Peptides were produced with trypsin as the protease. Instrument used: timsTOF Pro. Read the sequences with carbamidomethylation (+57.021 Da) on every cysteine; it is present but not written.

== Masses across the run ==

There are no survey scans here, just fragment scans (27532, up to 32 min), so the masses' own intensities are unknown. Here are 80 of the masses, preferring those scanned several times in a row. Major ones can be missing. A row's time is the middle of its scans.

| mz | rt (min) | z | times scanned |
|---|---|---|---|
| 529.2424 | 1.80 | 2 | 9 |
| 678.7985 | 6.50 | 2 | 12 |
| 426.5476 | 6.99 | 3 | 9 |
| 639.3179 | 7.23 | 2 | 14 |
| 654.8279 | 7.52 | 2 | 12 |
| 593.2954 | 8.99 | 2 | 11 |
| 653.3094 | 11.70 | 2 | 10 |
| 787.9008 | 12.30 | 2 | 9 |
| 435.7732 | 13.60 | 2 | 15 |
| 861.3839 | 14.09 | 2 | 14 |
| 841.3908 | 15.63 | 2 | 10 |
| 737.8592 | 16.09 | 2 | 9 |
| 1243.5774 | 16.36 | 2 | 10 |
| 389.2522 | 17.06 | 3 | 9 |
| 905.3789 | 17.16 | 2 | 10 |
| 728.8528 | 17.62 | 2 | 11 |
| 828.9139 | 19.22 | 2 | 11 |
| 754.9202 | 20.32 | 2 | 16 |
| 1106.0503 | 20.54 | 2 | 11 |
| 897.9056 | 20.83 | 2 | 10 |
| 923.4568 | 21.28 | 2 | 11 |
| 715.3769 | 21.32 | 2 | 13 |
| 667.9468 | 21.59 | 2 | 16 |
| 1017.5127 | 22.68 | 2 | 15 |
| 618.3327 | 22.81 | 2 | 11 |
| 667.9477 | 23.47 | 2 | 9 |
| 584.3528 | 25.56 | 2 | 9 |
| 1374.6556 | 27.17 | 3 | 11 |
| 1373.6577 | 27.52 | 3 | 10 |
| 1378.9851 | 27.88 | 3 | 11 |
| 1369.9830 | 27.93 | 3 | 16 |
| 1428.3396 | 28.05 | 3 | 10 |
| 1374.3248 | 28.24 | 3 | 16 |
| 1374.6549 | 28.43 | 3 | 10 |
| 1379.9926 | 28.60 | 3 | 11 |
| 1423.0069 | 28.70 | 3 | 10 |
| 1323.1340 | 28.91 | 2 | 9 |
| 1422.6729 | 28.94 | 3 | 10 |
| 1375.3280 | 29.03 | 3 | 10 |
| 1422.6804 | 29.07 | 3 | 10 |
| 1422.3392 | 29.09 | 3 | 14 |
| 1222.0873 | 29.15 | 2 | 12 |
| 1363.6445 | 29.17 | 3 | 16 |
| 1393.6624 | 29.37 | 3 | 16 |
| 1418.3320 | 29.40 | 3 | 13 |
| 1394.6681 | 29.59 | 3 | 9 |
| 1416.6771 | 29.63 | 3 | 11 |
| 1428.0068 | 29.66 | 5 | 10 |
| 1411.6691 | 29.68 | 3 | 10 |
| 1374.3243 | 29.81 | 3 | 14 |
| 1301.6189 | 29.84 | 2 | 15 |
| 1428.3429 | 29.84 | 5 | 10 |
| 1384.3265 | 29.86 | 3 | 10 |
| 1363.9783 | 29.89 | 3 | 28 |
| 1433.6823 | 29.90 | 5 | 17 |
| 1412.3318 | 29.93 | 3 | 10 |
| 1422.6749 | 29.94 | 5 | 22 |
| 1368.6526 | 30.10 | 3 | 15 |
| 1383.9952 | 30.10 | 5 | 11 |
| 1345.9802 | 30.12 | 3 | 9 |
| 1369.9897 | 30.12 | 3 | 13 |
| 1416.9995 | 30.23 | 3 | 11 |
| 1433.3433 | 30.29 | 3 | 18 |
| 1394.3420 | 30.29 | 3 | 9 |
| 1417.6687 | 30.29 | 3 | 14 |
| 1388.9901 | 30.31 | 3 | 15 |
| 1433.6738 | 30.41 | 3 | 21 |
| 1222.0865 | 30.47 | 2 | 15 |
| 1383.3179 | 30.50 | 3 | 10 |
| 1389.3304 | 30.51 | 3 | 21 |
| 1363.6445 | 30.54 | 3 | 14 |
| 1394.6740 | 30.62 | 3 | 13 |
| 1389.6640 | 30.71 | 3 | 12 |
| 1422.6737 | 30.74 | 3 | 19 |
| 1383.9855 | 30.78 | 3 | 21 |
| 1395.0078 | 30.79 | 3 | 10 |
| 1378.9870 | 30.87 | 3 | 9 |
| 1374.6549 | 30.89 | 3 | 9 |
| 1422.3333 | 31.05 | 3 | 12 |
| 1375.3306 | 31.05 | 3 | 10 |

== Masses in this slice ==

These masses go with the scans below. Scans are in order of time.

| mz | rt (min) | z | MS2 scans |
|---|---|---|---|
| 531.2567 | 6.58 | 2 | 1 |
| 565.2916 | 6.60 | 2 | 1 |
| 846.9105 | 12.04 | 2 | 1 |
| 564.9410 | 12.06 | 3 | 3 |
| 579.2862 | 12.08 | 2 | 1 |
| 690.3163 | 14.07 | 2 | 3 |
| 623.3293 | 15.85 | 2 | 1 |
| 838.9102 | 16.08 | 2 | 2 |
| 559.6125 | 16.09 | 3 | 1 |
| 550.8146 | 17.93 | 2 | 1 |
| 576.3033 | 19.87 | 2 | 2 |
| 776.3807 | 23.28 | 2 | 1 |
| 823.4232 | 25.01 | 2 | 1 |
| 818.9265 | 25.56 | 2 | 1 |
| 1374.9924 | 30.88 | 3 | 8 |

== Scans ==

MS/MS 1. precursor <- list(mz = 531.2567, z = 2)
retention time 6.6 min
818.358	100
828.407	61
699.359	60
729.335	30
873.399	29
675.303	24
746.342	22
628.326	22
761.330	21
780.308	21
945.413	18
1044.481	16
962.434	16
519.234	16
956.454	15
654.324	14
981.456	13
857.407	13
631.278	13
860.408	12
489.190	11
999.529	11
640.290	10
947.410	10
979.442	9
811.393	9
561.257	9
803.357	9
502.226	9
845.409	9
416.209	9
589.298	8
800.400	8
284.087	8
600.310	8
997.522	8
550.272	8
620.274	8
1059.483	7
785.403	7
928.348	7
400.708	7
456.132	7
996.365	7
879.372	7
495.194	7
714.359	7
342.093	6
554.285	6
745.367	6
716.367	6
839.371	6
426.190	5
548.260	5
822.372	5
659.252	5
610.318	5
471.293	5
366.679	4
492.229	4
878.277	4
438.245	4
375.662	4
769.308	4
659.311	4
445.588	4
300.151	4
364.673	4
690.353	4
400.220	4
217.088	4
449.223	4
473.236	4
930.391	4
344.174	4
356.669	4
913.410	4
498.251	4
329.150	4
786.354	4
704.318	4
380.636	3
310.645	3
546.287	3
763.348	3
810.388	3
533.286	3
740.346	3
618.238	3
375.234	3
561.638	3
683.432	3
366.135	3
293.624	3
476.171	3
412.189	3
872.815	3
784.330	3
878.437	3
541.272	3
Peak labels:
962.434,y9
400.220,b4
628.326,b6 +VE
699.359,b7 +A
828.407,b8 +E
956.454,b9 +Q
945.413,y9-NH3
610.318,b6-H2O
810.388,b8-H2O
811.393,b8-NH3
300.151,VEA internal
Best candidate: VGDKVEAEQS, probability 0.99

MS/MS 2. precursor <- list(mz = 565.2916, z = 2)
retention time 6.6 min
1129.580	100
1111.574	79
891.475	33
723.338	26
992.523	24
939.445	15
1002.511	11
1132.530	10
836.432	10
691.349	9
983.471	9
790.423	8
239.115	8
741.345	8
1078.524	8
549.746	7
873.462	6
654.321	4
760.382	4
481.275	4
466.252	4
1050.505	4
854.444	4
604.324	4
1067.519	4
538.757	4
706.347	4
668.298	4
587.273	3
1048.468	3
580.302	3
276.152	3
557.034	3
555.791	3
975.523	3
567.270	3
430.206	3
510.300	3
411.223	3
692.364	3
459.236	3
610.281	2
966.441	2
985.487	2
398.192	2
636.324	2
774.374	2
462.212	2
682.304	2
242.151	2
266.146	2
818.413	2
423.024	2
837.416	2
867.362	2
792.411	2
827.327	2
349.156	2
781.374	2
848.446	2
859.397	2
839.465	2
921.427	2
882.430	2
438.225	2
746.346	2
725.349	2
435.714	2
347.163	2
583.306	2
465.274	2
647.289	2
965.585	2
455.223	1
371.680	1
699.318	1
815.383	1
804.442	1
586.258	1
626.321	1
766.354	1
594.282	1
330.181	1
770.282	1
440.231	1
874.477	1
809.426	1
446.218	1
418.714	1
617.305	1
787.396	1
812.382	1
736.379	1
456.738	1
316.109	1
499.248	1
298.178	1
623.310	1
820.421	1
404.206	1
Peak labels:
276.152,y2 +EK
604.324,y5 +QSL
691.349,y6 +S
790.423,y7 +V
891.475,y8 +T
992.523,y9 +T
239.115,b2 +HT
654.321,b6
741.345,b7 +S
854.444,b8 +L
983.471,b9 +E
459.236,y4-NH3
873.462,y8-H2O
723.338,b7-H2O
836.432,b8-H2O
837.416,b8-NH3
418.714,b8-H2O^2
966.441,b9-NH3
626.321,a6
1129.580,precursor
Best candidate: HTTVSQSLEK, probability 0.99

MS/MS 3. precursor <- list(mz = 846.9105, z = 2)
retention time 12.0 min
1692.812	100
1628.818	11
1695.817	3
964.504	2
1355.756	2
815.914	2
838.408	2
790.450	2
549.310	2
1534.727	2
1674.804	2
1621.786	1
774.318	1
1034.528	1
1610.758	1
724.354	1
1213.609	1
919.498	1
Peak labels:
549.310,y4
790.450,y6 +IQ
919.498,y7 +E
1034.528,y8 +D
724.354,y12^2
1534.727,y13 +S
1621.786,y14 +S
774.318,b8
1213.609,y10-CH4SO
838.408,precursor-NH3^2
1692.812,precursor
Best candidate: ASSGLNEDEIQKM[Oxidation]VR, probability 0.90

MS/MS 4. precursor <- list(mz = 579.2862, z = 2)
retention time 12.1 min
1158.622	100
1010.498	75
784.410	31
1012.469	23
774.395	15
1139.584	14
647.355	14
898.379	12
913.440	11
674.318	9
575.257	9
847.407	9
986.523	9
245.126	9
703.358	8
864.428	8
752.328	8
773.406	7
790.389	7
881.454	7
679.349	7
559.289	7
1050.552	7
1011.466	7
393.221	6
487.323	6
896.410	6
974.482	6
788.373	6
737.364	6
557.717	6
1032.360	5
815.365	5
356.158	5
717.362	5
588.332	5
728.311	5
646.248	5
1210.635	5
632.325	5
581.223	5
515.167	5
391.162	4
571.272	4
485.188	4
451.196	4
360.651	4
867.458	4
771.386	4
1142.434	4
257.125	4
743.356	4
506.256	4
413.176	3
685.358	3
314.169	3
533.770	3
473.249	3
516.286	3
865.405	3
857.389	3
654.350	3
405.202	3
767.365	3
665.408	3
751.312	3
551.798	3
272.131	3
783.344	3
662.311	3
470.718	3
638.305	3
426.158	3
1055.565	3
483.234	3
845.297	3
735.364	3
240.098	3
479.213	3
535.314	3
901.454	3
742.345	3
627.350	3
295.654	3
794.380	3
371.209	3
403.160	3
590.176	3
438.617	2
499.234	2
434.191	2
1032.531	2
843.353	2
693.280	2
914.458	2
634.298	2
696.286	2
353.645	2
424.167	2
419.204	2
Peak labels:
487.323,y5
647.355,y6 +C
784.410,y7 +H
913.440,y8 +E
1010.498,y9 +P
245.126,b2 +FP
898.379,b8
1011.466,b9 +I
896.410,y8-NH3
356.158,b3-H2O
Best candidate: FPEHCGIGIK, probability 0.99

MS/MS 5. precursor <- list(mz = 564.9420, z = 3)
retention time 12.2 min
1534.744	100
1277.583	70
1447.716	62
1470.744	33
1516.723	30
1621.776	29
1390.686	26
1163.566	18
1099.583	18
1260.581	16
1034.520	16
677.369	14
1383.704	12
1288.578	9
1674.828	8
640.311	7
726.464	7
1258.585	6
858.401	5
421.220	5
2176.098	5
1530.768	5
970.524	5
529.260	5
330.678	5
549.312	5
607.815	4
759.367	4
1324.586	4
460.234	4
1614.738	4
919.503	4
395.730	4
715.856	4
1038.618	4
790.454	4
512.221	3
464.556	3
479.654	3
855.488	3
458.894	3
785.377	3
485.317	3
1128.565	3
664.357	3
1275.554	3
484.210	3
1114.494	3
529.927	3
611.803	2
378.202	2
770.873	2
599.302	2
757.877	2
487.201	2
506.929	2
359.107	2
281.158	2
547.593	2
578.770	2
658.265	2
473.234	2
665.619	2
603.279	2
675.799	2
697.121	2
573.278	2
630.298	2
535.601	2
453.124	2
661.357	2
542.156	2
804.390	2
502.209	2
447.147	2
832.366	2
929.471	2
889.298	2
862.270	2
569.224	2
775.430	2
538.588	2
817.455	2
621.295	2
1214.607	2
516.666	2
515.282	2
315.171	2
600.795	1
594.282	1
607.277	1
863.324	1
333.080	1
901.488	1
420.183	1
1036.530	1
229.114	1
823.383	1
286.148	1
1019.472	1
The same neutral mass as scan 3, in a different charge state and at about the same time. The peaks in common include scan 3's y4, y6, y7, y8, y13 and y14.
Peak labels:
421.220,y3 +M[Oxidation]VR
549.312,y4 +K
677.369,y5 +Q
790.454,y6 +I
395.730,y6^2
919.503,y7 +E
1034.520,y8 +D
1163.566,y9 +E
1390.686,y11 +LN
1447.716,y12 +G
1534.744,y13 +S
1621.776,y14 +S
485.317,y4-CH4SO
330.678,y5-NH3^2
901.488,y7-H2O
970.524,y8-CH4SO
573.278,y9-H2O^2
1260.581,y10-NH3
630.298,y10-H2O^2
1383.704,y12-CH4SO
715.856,y12-NH3^2
1470.744,y13-CH4SO
1516.723,y13-H2O
759.367,y13-NH3^2
487.201,EDEI internal
Best candidate: ASSGLNEDEIQKM[Oxidation]VR, probability 0.99

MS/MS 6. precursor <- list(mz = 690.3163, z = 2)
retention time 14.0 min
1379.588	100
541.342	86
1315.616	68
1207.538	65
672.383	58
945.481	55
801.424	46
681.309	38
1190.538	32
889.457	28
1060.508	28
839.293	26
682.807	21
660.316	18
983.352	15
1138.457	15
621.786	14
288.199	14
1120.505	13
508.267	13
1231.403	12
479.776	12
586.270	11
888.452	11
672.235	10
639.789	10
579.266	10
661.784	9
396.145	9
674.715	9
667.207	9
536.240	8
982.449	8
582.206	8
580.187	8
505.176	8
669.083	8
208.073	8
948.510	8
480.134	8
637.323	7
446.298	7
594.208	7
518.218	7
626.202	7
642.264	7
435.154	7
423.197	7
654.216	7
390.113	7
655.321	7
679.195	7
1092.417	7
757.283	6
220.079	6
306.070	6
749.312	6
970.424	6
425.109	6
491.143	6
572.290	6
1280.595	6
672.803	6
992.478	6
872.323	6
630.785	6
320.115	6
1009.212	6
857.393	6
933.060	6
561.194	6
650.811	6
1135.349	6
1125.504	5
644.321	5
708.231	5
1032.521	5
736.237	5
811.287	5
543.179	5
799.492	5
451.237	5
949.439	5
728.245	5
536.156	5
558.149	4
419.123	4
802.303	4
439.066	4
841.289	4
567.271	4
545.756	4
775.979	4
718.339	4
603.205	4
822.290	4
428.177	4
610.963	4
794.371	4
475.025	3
Peak labels:
288.199,y2 +IR
541.342,y5 +PGV
672.383,y6 +M
801.424,y7 +E
888.452,y8 +S
945.481,y9 +G
1060.508,y10 +D
1207.538,y11 +M[Oxidation]
639.789,y12^2 +A
435.154,b4
839.293,b8
1092.417,b11 +PGV
1190.538,y11-NH3
630.785,y12-H2O^2
428.177,b5-CH4SO
561.194,b6-H2O
811.287,a8
681.309,precursor-H2O^2
Best candidate: TAM[Oxidation]DGSEMPGVIR, probability 0.99

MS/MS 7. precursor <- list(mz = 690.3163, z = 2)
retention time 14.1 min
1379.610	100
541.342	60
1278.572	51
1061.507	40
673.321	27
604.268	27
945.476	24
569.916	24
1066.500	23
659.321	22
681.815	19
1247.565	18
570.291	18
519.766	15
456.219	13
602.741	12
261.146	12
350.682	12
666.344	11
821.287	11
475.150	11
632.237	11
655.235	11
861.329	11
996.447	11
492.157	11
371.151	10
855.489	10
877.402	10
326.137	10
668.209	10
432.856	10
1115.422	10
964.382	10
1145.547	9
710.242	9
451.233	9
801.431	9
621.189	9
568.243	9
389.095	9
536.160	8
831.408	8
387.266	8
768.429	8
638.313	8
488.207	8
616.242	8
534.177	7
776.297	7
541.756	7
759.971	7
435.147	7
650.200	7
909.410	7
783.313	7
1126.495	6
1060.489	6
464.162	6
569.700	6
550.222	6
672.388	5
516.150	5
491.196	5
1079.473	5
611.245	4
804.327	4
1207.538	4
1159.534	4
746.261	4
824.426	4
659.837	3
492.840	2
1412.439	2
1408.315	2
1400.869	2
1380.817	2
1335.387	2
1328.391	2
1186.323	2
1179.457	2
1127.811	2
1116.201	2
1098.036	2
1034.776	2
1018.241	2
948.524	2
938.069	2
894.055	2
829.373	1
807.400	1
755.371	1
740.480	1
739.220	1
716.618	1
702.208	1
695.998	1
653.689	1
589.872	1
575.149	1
Same precursor as scan 6 and at about the same time. Shared peaks include scan 6's b4, y5, y6, y7, y9, y10 and y11.
Peak labels:
387.266,y3 +VIR
541.342,y5 +PG
672.388,y6 +M
801.431,y7 +E
945.476,y9 +GS
1060.489,y10 +D
1207.538,y11 +M[Oxidation]
604.268,y11^2
1278.572,y12 +A
435.147,b4
371.151,b4-CH4SO
821.287,b8-H2O
681.815,precursor-NH3^2
Best candidate: TAM[Oxidation]DGSEMPGVIR, probability 0.99

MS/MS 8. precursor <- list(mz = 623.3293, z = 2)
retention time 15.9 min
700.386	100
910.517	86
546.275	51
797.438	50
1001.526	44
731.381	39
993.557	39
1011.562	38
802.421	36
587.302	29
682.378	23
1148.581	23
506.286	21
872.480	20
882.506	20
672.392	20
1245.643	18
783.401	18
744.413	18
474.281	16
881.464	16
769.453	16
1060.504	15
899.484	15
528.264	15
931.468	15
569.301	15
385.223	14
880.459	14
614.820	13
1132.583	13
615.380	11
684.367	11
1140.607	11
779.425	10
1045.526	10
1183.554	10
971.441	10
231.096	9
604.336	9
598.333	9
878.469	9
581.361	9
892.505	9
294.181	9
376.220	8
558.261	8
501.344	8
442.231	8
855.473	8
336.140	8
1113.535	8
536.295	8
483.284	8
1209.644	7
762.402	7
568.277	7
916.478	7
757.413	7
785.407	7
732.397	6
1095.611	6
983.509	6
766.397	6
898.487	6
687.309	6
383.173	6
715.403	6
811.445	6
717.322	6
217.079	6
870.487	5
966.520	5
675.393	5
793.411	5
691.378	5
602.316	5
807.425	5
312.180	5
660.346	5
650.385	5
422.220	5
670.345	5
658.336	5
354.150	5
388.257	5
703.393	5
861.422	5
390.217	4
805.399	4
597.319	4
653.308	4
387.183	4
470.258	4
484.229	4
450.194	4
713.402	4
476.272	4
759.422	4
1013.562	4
Peak labels:
336.140,y3 +TES
546.275,y5 +PL
1045.526,y9
1132.583,y10 +S
587.302,b5
700.386,b6 +L
797.438,b7 +P
910.517,b8 +L
1011.562,b9 +T
506.286,b9^2
1140.607,b10 +E
217.079,y2-H2O
528.264,y5-H2O
898.487,y8-H2O
899.484,y8-NH3
569.301,b5-H2O
682.378,b6-H2O
779.425,b7-H2O
390.217,b7-H2O^2
892.505,b8-H2O
993.557,b9-H2O
672.392,a6
614.820,precursor-NH3^2
231.096,TE internal
387.183,EKE internal
Best candidate: LSEKELPLTES, probability 0.99

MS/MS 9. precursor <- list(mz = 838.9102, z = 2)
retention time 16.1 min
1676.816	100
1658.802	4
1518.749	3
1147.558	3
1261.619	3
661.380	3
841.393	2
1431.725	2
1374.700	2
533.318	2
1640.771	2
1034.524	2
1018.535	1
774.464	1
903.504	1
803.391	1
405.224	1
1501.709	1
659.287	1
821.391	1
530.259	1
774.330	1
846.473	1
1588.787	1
Against scan 5, this peptide measures about 16.00 Da lighter. Moved by the same mass: that scan's y3 to 405.224, y4 to 533.318, y5 to 661.380, y6 to 774.464, y7 to 903.504.
Peak labels:
405.224,y3 +MVR
533.318,y4 +K
661.380,y5 +Q
774.464,y6 +I
903.504,y7 +E
1018.535,y8 +D
1147.558,y9 +E
1261.619,y10 +N
1374.700,y11 +L
1431.725,y12 +G
1518.749,y13 +S
803.391,y14^2 +S
530.259,b6
659.287,b7 +E
774.330,b8 +D
1501.709,y13-NH3
1588.787,y14-NH3
1676.816,precursor
Best candidate: ASSGLNEDEIQKMVR, probability 0.99

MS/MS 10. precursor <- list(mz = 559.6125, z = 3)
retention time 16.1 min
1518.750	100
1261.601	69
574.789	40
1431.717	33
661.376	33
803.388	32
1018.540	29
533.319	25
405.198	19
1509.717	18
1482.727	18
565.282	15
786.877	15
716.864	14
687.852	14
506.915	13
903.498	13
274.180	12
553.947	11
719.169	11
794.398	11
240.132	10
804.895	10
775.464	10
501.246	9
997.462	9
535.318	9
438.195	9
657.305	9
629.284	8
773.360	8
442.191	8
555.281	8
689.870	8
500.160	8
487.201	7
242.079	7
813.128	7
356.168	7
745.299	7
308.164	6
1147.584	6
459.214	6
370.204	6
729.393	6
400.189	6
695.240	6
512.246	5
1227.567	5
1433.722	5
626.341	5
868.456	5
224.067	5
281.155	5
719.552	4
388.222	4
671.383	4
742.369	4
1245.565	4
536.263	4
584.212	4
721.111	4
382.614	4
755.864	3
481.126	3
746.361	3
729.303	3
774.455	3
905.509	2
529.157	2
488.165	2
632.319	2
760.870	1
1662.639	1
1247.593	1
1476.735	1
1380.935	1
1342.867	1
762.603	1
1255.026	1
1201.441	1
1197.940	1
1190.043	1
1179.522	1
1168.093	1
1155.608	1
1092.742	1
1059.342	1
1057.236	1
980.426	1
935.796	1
The same neutral mass as scan 9, at another charge and at about the same time. The peaks in common include that scan's y5, y6, y7, y8, y10, y12, y13 and y14^2.
Peak labels:
274.180,y2 +VR
533.319,y4 +KM
661.376,y5 +Q
774.455,y6 +I
903.498,y7 +E
1018.540,y8 +D
1147.584,y9 +E
1261.601,y10 +N
687.852,y11^2 +L
1431.717,y12 +G
1518.750,y13 +S
803.388,y14^2 +S
501.246,y8-NH3^2
565.282,y9-H2O^2
794.398,y14-H2O^2
512.246,b6-H2O
553.947,precursor-NH3^3
487.201,EDEI internal
Best candidate: ASSGLNEDEIQKMVR, probability 0.99

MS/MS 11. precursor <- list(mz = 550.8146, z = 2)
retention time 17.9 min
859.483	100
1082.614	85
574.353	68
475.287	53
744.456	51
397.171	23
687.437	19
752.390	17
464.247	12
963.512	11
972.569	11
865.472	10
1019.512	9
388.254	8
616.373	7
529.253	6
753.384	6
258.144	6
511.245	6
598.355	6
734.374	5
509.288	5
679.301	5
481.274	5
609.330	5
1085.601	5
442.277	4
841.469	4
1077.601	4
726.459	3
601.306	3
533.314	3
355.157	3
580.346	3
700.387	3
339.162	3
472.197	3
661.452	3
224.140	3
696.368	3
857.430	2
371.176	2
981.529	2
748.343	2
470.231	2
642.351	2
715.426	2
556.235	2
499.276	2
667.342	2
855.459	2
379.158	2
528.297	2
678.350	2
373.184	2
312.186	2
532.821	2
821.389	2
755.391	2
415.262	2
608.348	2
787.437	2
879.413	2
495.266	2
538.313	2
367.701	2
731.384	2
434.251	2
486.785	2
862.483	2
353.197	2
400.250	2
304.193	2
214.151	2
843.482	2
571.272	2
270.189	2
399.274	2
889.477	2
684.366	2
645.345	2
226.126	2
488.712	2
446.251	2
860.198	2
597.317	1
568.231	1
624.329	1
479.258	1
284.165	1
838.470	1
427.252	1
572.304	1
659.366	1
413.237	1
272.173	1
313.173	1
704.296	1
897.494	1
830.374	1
Peak labels:
388.254,y4
475.287,y5 +S
574.353,y6 +V
687.437,y7 +L
744.456,y8 +G
859.483,y9 +D
972.569,y10 +I
486.785,y10^2
841.469,y9-H2O
224.140,b2-H2O
339.162,b3-H2O
397.171,b4-NH3
752.390,b8-H2O
865.472,b9-H2O
214.151,a2
258.144,SGL internal
Best candidate: QIDGLVSGLAK, probability 0.99

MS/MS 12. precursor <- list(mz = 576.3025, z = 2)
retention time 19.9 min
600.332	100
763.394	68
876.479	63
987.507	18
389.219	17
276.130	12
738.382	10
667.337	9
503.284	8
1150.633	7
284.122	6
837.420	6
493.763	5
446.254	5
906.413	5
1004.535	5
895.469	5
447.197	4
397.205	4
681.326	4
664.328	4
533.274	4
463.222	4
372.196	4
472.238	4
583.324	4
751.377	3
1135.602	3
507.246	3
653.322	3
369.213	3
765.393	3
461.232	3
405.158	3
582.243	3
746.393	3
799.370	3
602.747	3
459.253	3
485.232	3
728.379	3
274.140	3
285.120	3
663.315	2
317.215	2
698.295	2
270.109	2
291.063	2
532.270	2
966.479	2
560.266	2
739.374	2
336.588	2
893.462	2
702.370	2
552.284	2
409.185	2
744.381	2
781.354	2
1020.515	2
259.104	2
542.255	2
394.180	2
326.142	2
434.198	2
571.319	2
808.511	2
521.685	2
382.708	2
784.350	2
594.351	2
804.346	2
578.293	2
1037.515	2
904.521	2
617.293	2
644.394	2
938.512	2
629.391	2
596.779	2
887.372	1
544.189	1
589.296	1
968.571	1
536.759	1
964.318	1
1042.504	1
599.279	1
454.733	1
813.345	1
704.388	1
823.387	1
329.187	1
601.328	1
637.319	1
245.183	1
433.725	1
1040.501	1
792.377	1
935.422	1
Peak labels:
317.215,y3 +LGK
446.254,y4 +E
503.284,y5 +G
600.332,y6 +P
763.394,y7 +Y
876.479,y8 +L
1004.535,y9 +Q
276.130,b2 +FQ
389.219,b3 +L
552.284,b4 +Y
493.763,y9-H2O^2
259.104,b2-NH3
372.196,b3-NH3
987.507,b9-H2O
284.122,PGE internal
397.205,PGEL internal
Best candidate: FQLYPGELGK, probability 0.99

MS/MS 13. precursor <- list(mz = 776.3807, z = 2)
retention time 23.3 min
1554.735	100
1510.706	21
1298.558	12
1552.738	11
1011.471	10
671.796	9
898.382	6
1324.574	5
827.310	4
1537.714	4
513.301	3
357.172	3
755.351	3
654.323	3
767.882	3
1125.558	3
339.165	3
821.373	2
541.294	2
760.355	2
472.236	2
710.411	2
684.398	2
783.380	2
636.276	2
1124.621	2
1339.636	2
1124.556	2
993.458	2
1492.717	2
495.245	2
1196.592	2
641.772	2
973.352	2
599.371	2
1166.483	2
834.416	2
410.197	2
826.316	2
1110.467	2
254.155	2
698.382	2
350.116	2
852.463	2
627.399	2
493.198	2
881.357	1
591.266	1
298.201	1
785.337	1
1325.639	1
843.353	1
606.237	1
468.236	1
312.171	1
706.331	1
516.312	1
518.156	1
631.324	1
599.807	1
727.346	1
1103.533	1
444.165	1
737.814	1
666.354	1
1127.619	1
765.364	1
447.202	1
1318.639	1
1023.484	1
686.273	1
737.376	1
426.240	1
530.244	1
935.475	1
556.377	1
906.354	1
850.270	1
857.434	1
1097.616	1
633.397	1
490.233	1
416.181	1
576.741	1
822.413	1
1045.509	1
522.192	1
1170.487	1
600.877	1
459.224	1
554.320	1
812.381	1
Peak labels:
654.323,y6
898.382,y8 +DE
1011.471,y9 +L
1124.556,y10 +L
357.172,b3 +ENL
541.294,b5 +AL
1325.639,b12
765.364,y7-H2O
881.357,y8-NH3
993.458,y9-H2O
339.165,b3-H2O
410.197,b4-H2O
513.301,a5
767.882,precursor-NH3^2
Best candidate: ENLALLDEVEQAAH, probability 0.80

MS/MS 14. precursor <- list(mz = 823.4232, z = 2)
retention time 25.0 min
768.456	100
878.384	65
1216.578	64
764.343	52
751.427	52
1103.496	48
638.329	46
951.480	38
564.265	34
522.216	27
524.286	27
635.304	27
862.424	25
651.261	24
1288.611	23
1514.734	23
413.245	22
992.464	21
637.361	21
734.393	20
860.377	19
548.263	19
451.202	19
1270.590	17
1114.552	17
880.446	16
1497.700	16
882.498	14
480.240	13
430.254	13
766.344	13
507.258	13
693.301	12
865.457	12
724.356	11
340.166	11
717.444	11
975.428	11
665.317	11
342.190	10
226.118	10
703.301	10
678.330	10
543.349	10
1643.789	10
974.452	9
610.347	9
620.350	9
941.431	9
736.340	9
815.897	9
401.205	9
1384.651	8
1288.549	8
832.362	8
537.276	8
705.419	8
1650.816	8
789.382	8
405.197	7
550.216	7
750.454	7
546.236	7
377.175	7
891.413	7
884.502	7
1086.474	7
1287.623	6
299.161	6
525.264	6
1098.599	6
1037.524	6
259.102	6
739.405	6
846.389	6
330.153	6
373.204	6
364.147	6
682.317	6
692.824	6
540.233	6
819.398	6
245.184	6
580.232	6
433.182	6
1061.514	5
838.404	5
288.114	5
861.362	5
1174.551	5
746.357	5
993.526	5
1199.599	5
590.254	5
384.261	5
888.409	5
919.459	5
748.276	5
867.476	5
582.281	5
Peak labels:
245.184,y2 +LL
543.349,y5 +IAN
768.456,y7 +PQ
882.498,y8 +N
401.205,b4
564.265,b5 +Y
635.304,b6 +A
764.343,b7 +E
878.384,b8 +N
975.428,b9 +P
1103.496,b10 +Q
1216.578,b11 +I
1287.623,b12 +A
1514.734,b14 +NL
413.245,y4-NH3
751.427,y7-NH3
993.526,y9-H2O
860.377,b8-H2O
861.362,b8-NH3
1086.474,b10-NH3
1270.590,b12-NH3
1384.651,b13-NH3
1497.700,b14-NH3
373.204,a4
226.118,PQ internal
364.147,YAE internal
637.361,PQIANL internal
Best candidate: ITDAYAENPQIANLL, probability 0.99

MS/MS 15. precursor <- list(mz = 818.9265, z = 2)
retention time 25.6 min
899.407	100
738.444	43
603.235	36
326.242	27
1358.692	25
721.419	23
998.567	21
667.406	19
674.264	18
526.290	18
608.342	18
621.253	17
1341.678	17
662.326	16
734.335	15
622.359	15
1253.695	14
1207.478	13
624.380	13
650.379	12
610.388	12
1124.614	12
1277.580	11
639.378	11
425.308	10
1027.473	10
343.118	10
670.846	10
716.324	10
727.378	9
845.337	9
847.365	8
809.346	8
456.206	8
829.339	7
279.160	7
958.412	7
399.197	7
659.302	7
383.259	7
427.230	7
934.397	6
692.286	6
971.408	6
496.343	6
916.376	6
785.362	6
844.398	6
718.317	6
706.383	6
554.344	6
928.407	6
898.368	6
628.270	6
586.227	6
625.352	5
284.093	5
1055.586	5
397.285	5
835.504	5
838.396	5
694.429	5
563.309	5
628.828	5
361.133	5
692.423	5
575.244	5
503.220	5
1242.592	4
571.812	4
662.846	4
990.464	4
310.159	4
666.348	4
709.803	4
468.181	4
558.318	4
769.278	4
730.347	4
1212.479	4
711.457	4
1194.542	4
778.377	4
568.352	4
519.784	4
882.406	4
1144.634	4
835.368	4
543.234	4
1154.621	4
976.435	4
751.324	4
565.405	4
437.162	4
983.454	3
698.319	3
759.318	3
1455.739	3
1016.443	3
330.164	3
Peak labels:
899.407,y8
1027.473,y10 +GA
326.242,b3 +IVI
425.308,b4 +V
496.343,b5 +A
610.388,b6 +N
667.406,b7 +G
738.444,b8 +A
835.504,b9 +P
998.567,b10 +Y
1055.586,b11 +G
1358.692,b14 +SES
1194.542,y12-H2O
650.379,b7-NH3
721.419,b8-NH3
1124.614,b12-H2O
1341.678,b14-NH3
330.164,ESL internal
361.133,GSES internal
437.162,YGSE internal
Best candidate: IVIVANGAPYGSESLF, probability 0.99

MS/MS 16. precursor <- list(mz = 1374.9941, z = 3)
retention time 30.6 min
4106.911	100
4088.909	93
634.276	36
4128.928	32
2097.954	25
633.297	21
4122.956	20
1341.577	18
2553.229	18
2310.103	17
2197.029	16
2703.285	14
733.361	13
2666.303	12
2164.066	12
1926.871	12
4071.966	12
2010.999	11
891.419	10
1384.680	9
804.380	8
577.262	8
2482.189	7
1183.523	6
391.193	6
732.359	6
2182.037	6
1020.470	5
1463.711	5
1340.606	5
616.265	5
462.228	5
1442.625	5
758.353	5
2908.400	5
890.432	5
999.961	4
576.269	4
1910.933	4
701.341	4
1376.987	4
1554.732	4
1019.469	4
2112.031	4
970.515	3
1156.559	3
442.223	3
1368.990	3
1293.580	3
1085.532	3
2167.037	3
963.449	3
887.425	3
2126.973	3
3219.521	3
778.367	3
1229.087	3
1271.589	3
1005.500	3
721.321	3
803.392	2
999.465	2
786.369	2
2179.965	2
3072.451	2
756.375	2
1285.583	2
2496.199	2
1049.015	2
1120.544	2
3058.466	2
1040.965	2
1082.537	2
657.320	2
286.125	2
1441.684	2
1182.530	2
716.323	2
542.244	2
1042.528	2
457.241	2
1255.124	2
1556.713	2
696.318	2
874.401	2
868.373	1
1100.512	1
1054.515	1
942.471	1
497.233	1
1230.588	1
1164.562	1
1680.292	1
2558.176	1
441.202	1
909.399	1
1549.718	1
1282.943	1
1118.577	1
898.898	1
Peak labels: no ion series assigned
Best candidate: no confident match

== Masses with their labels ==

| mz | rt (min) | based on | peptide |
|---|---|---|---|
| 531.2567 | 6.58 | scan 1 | VGDKVEAEQS |
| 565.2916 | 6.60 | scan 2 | HTTVSQSLEK |
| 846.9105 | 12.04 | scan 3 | ASSGLNEDEIQKM[Oxidation]VR |
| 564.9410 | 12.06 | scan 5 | ASSGLNEDEIQKM[Oxidation]VR |
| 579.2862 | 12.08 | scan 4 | FPEHCGIGIK |
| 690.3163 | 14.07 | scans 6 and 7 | TAM[Oxidation]DGSEMPGVIR |
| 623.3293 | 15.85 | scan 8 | LSEKELPLTES |
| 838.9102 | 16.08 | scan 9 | ASSGLNEDEIQKMVR |
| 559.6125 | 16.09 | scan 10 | ASSGLNEDEIQKMVR |
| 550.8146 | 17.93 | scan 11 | QIDGLVSGLAK |
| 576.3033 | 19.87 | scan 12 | FQLYPGELGK |
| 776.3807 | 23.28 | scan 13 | ENLALLDEVEQAAH (uncertain) |
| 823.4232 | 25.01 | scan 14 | ITDAYAENPQIANLL |
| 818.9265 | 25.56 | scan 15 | IVIVANGAPYGSESLF |
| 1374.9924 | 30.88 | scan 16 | unassigned |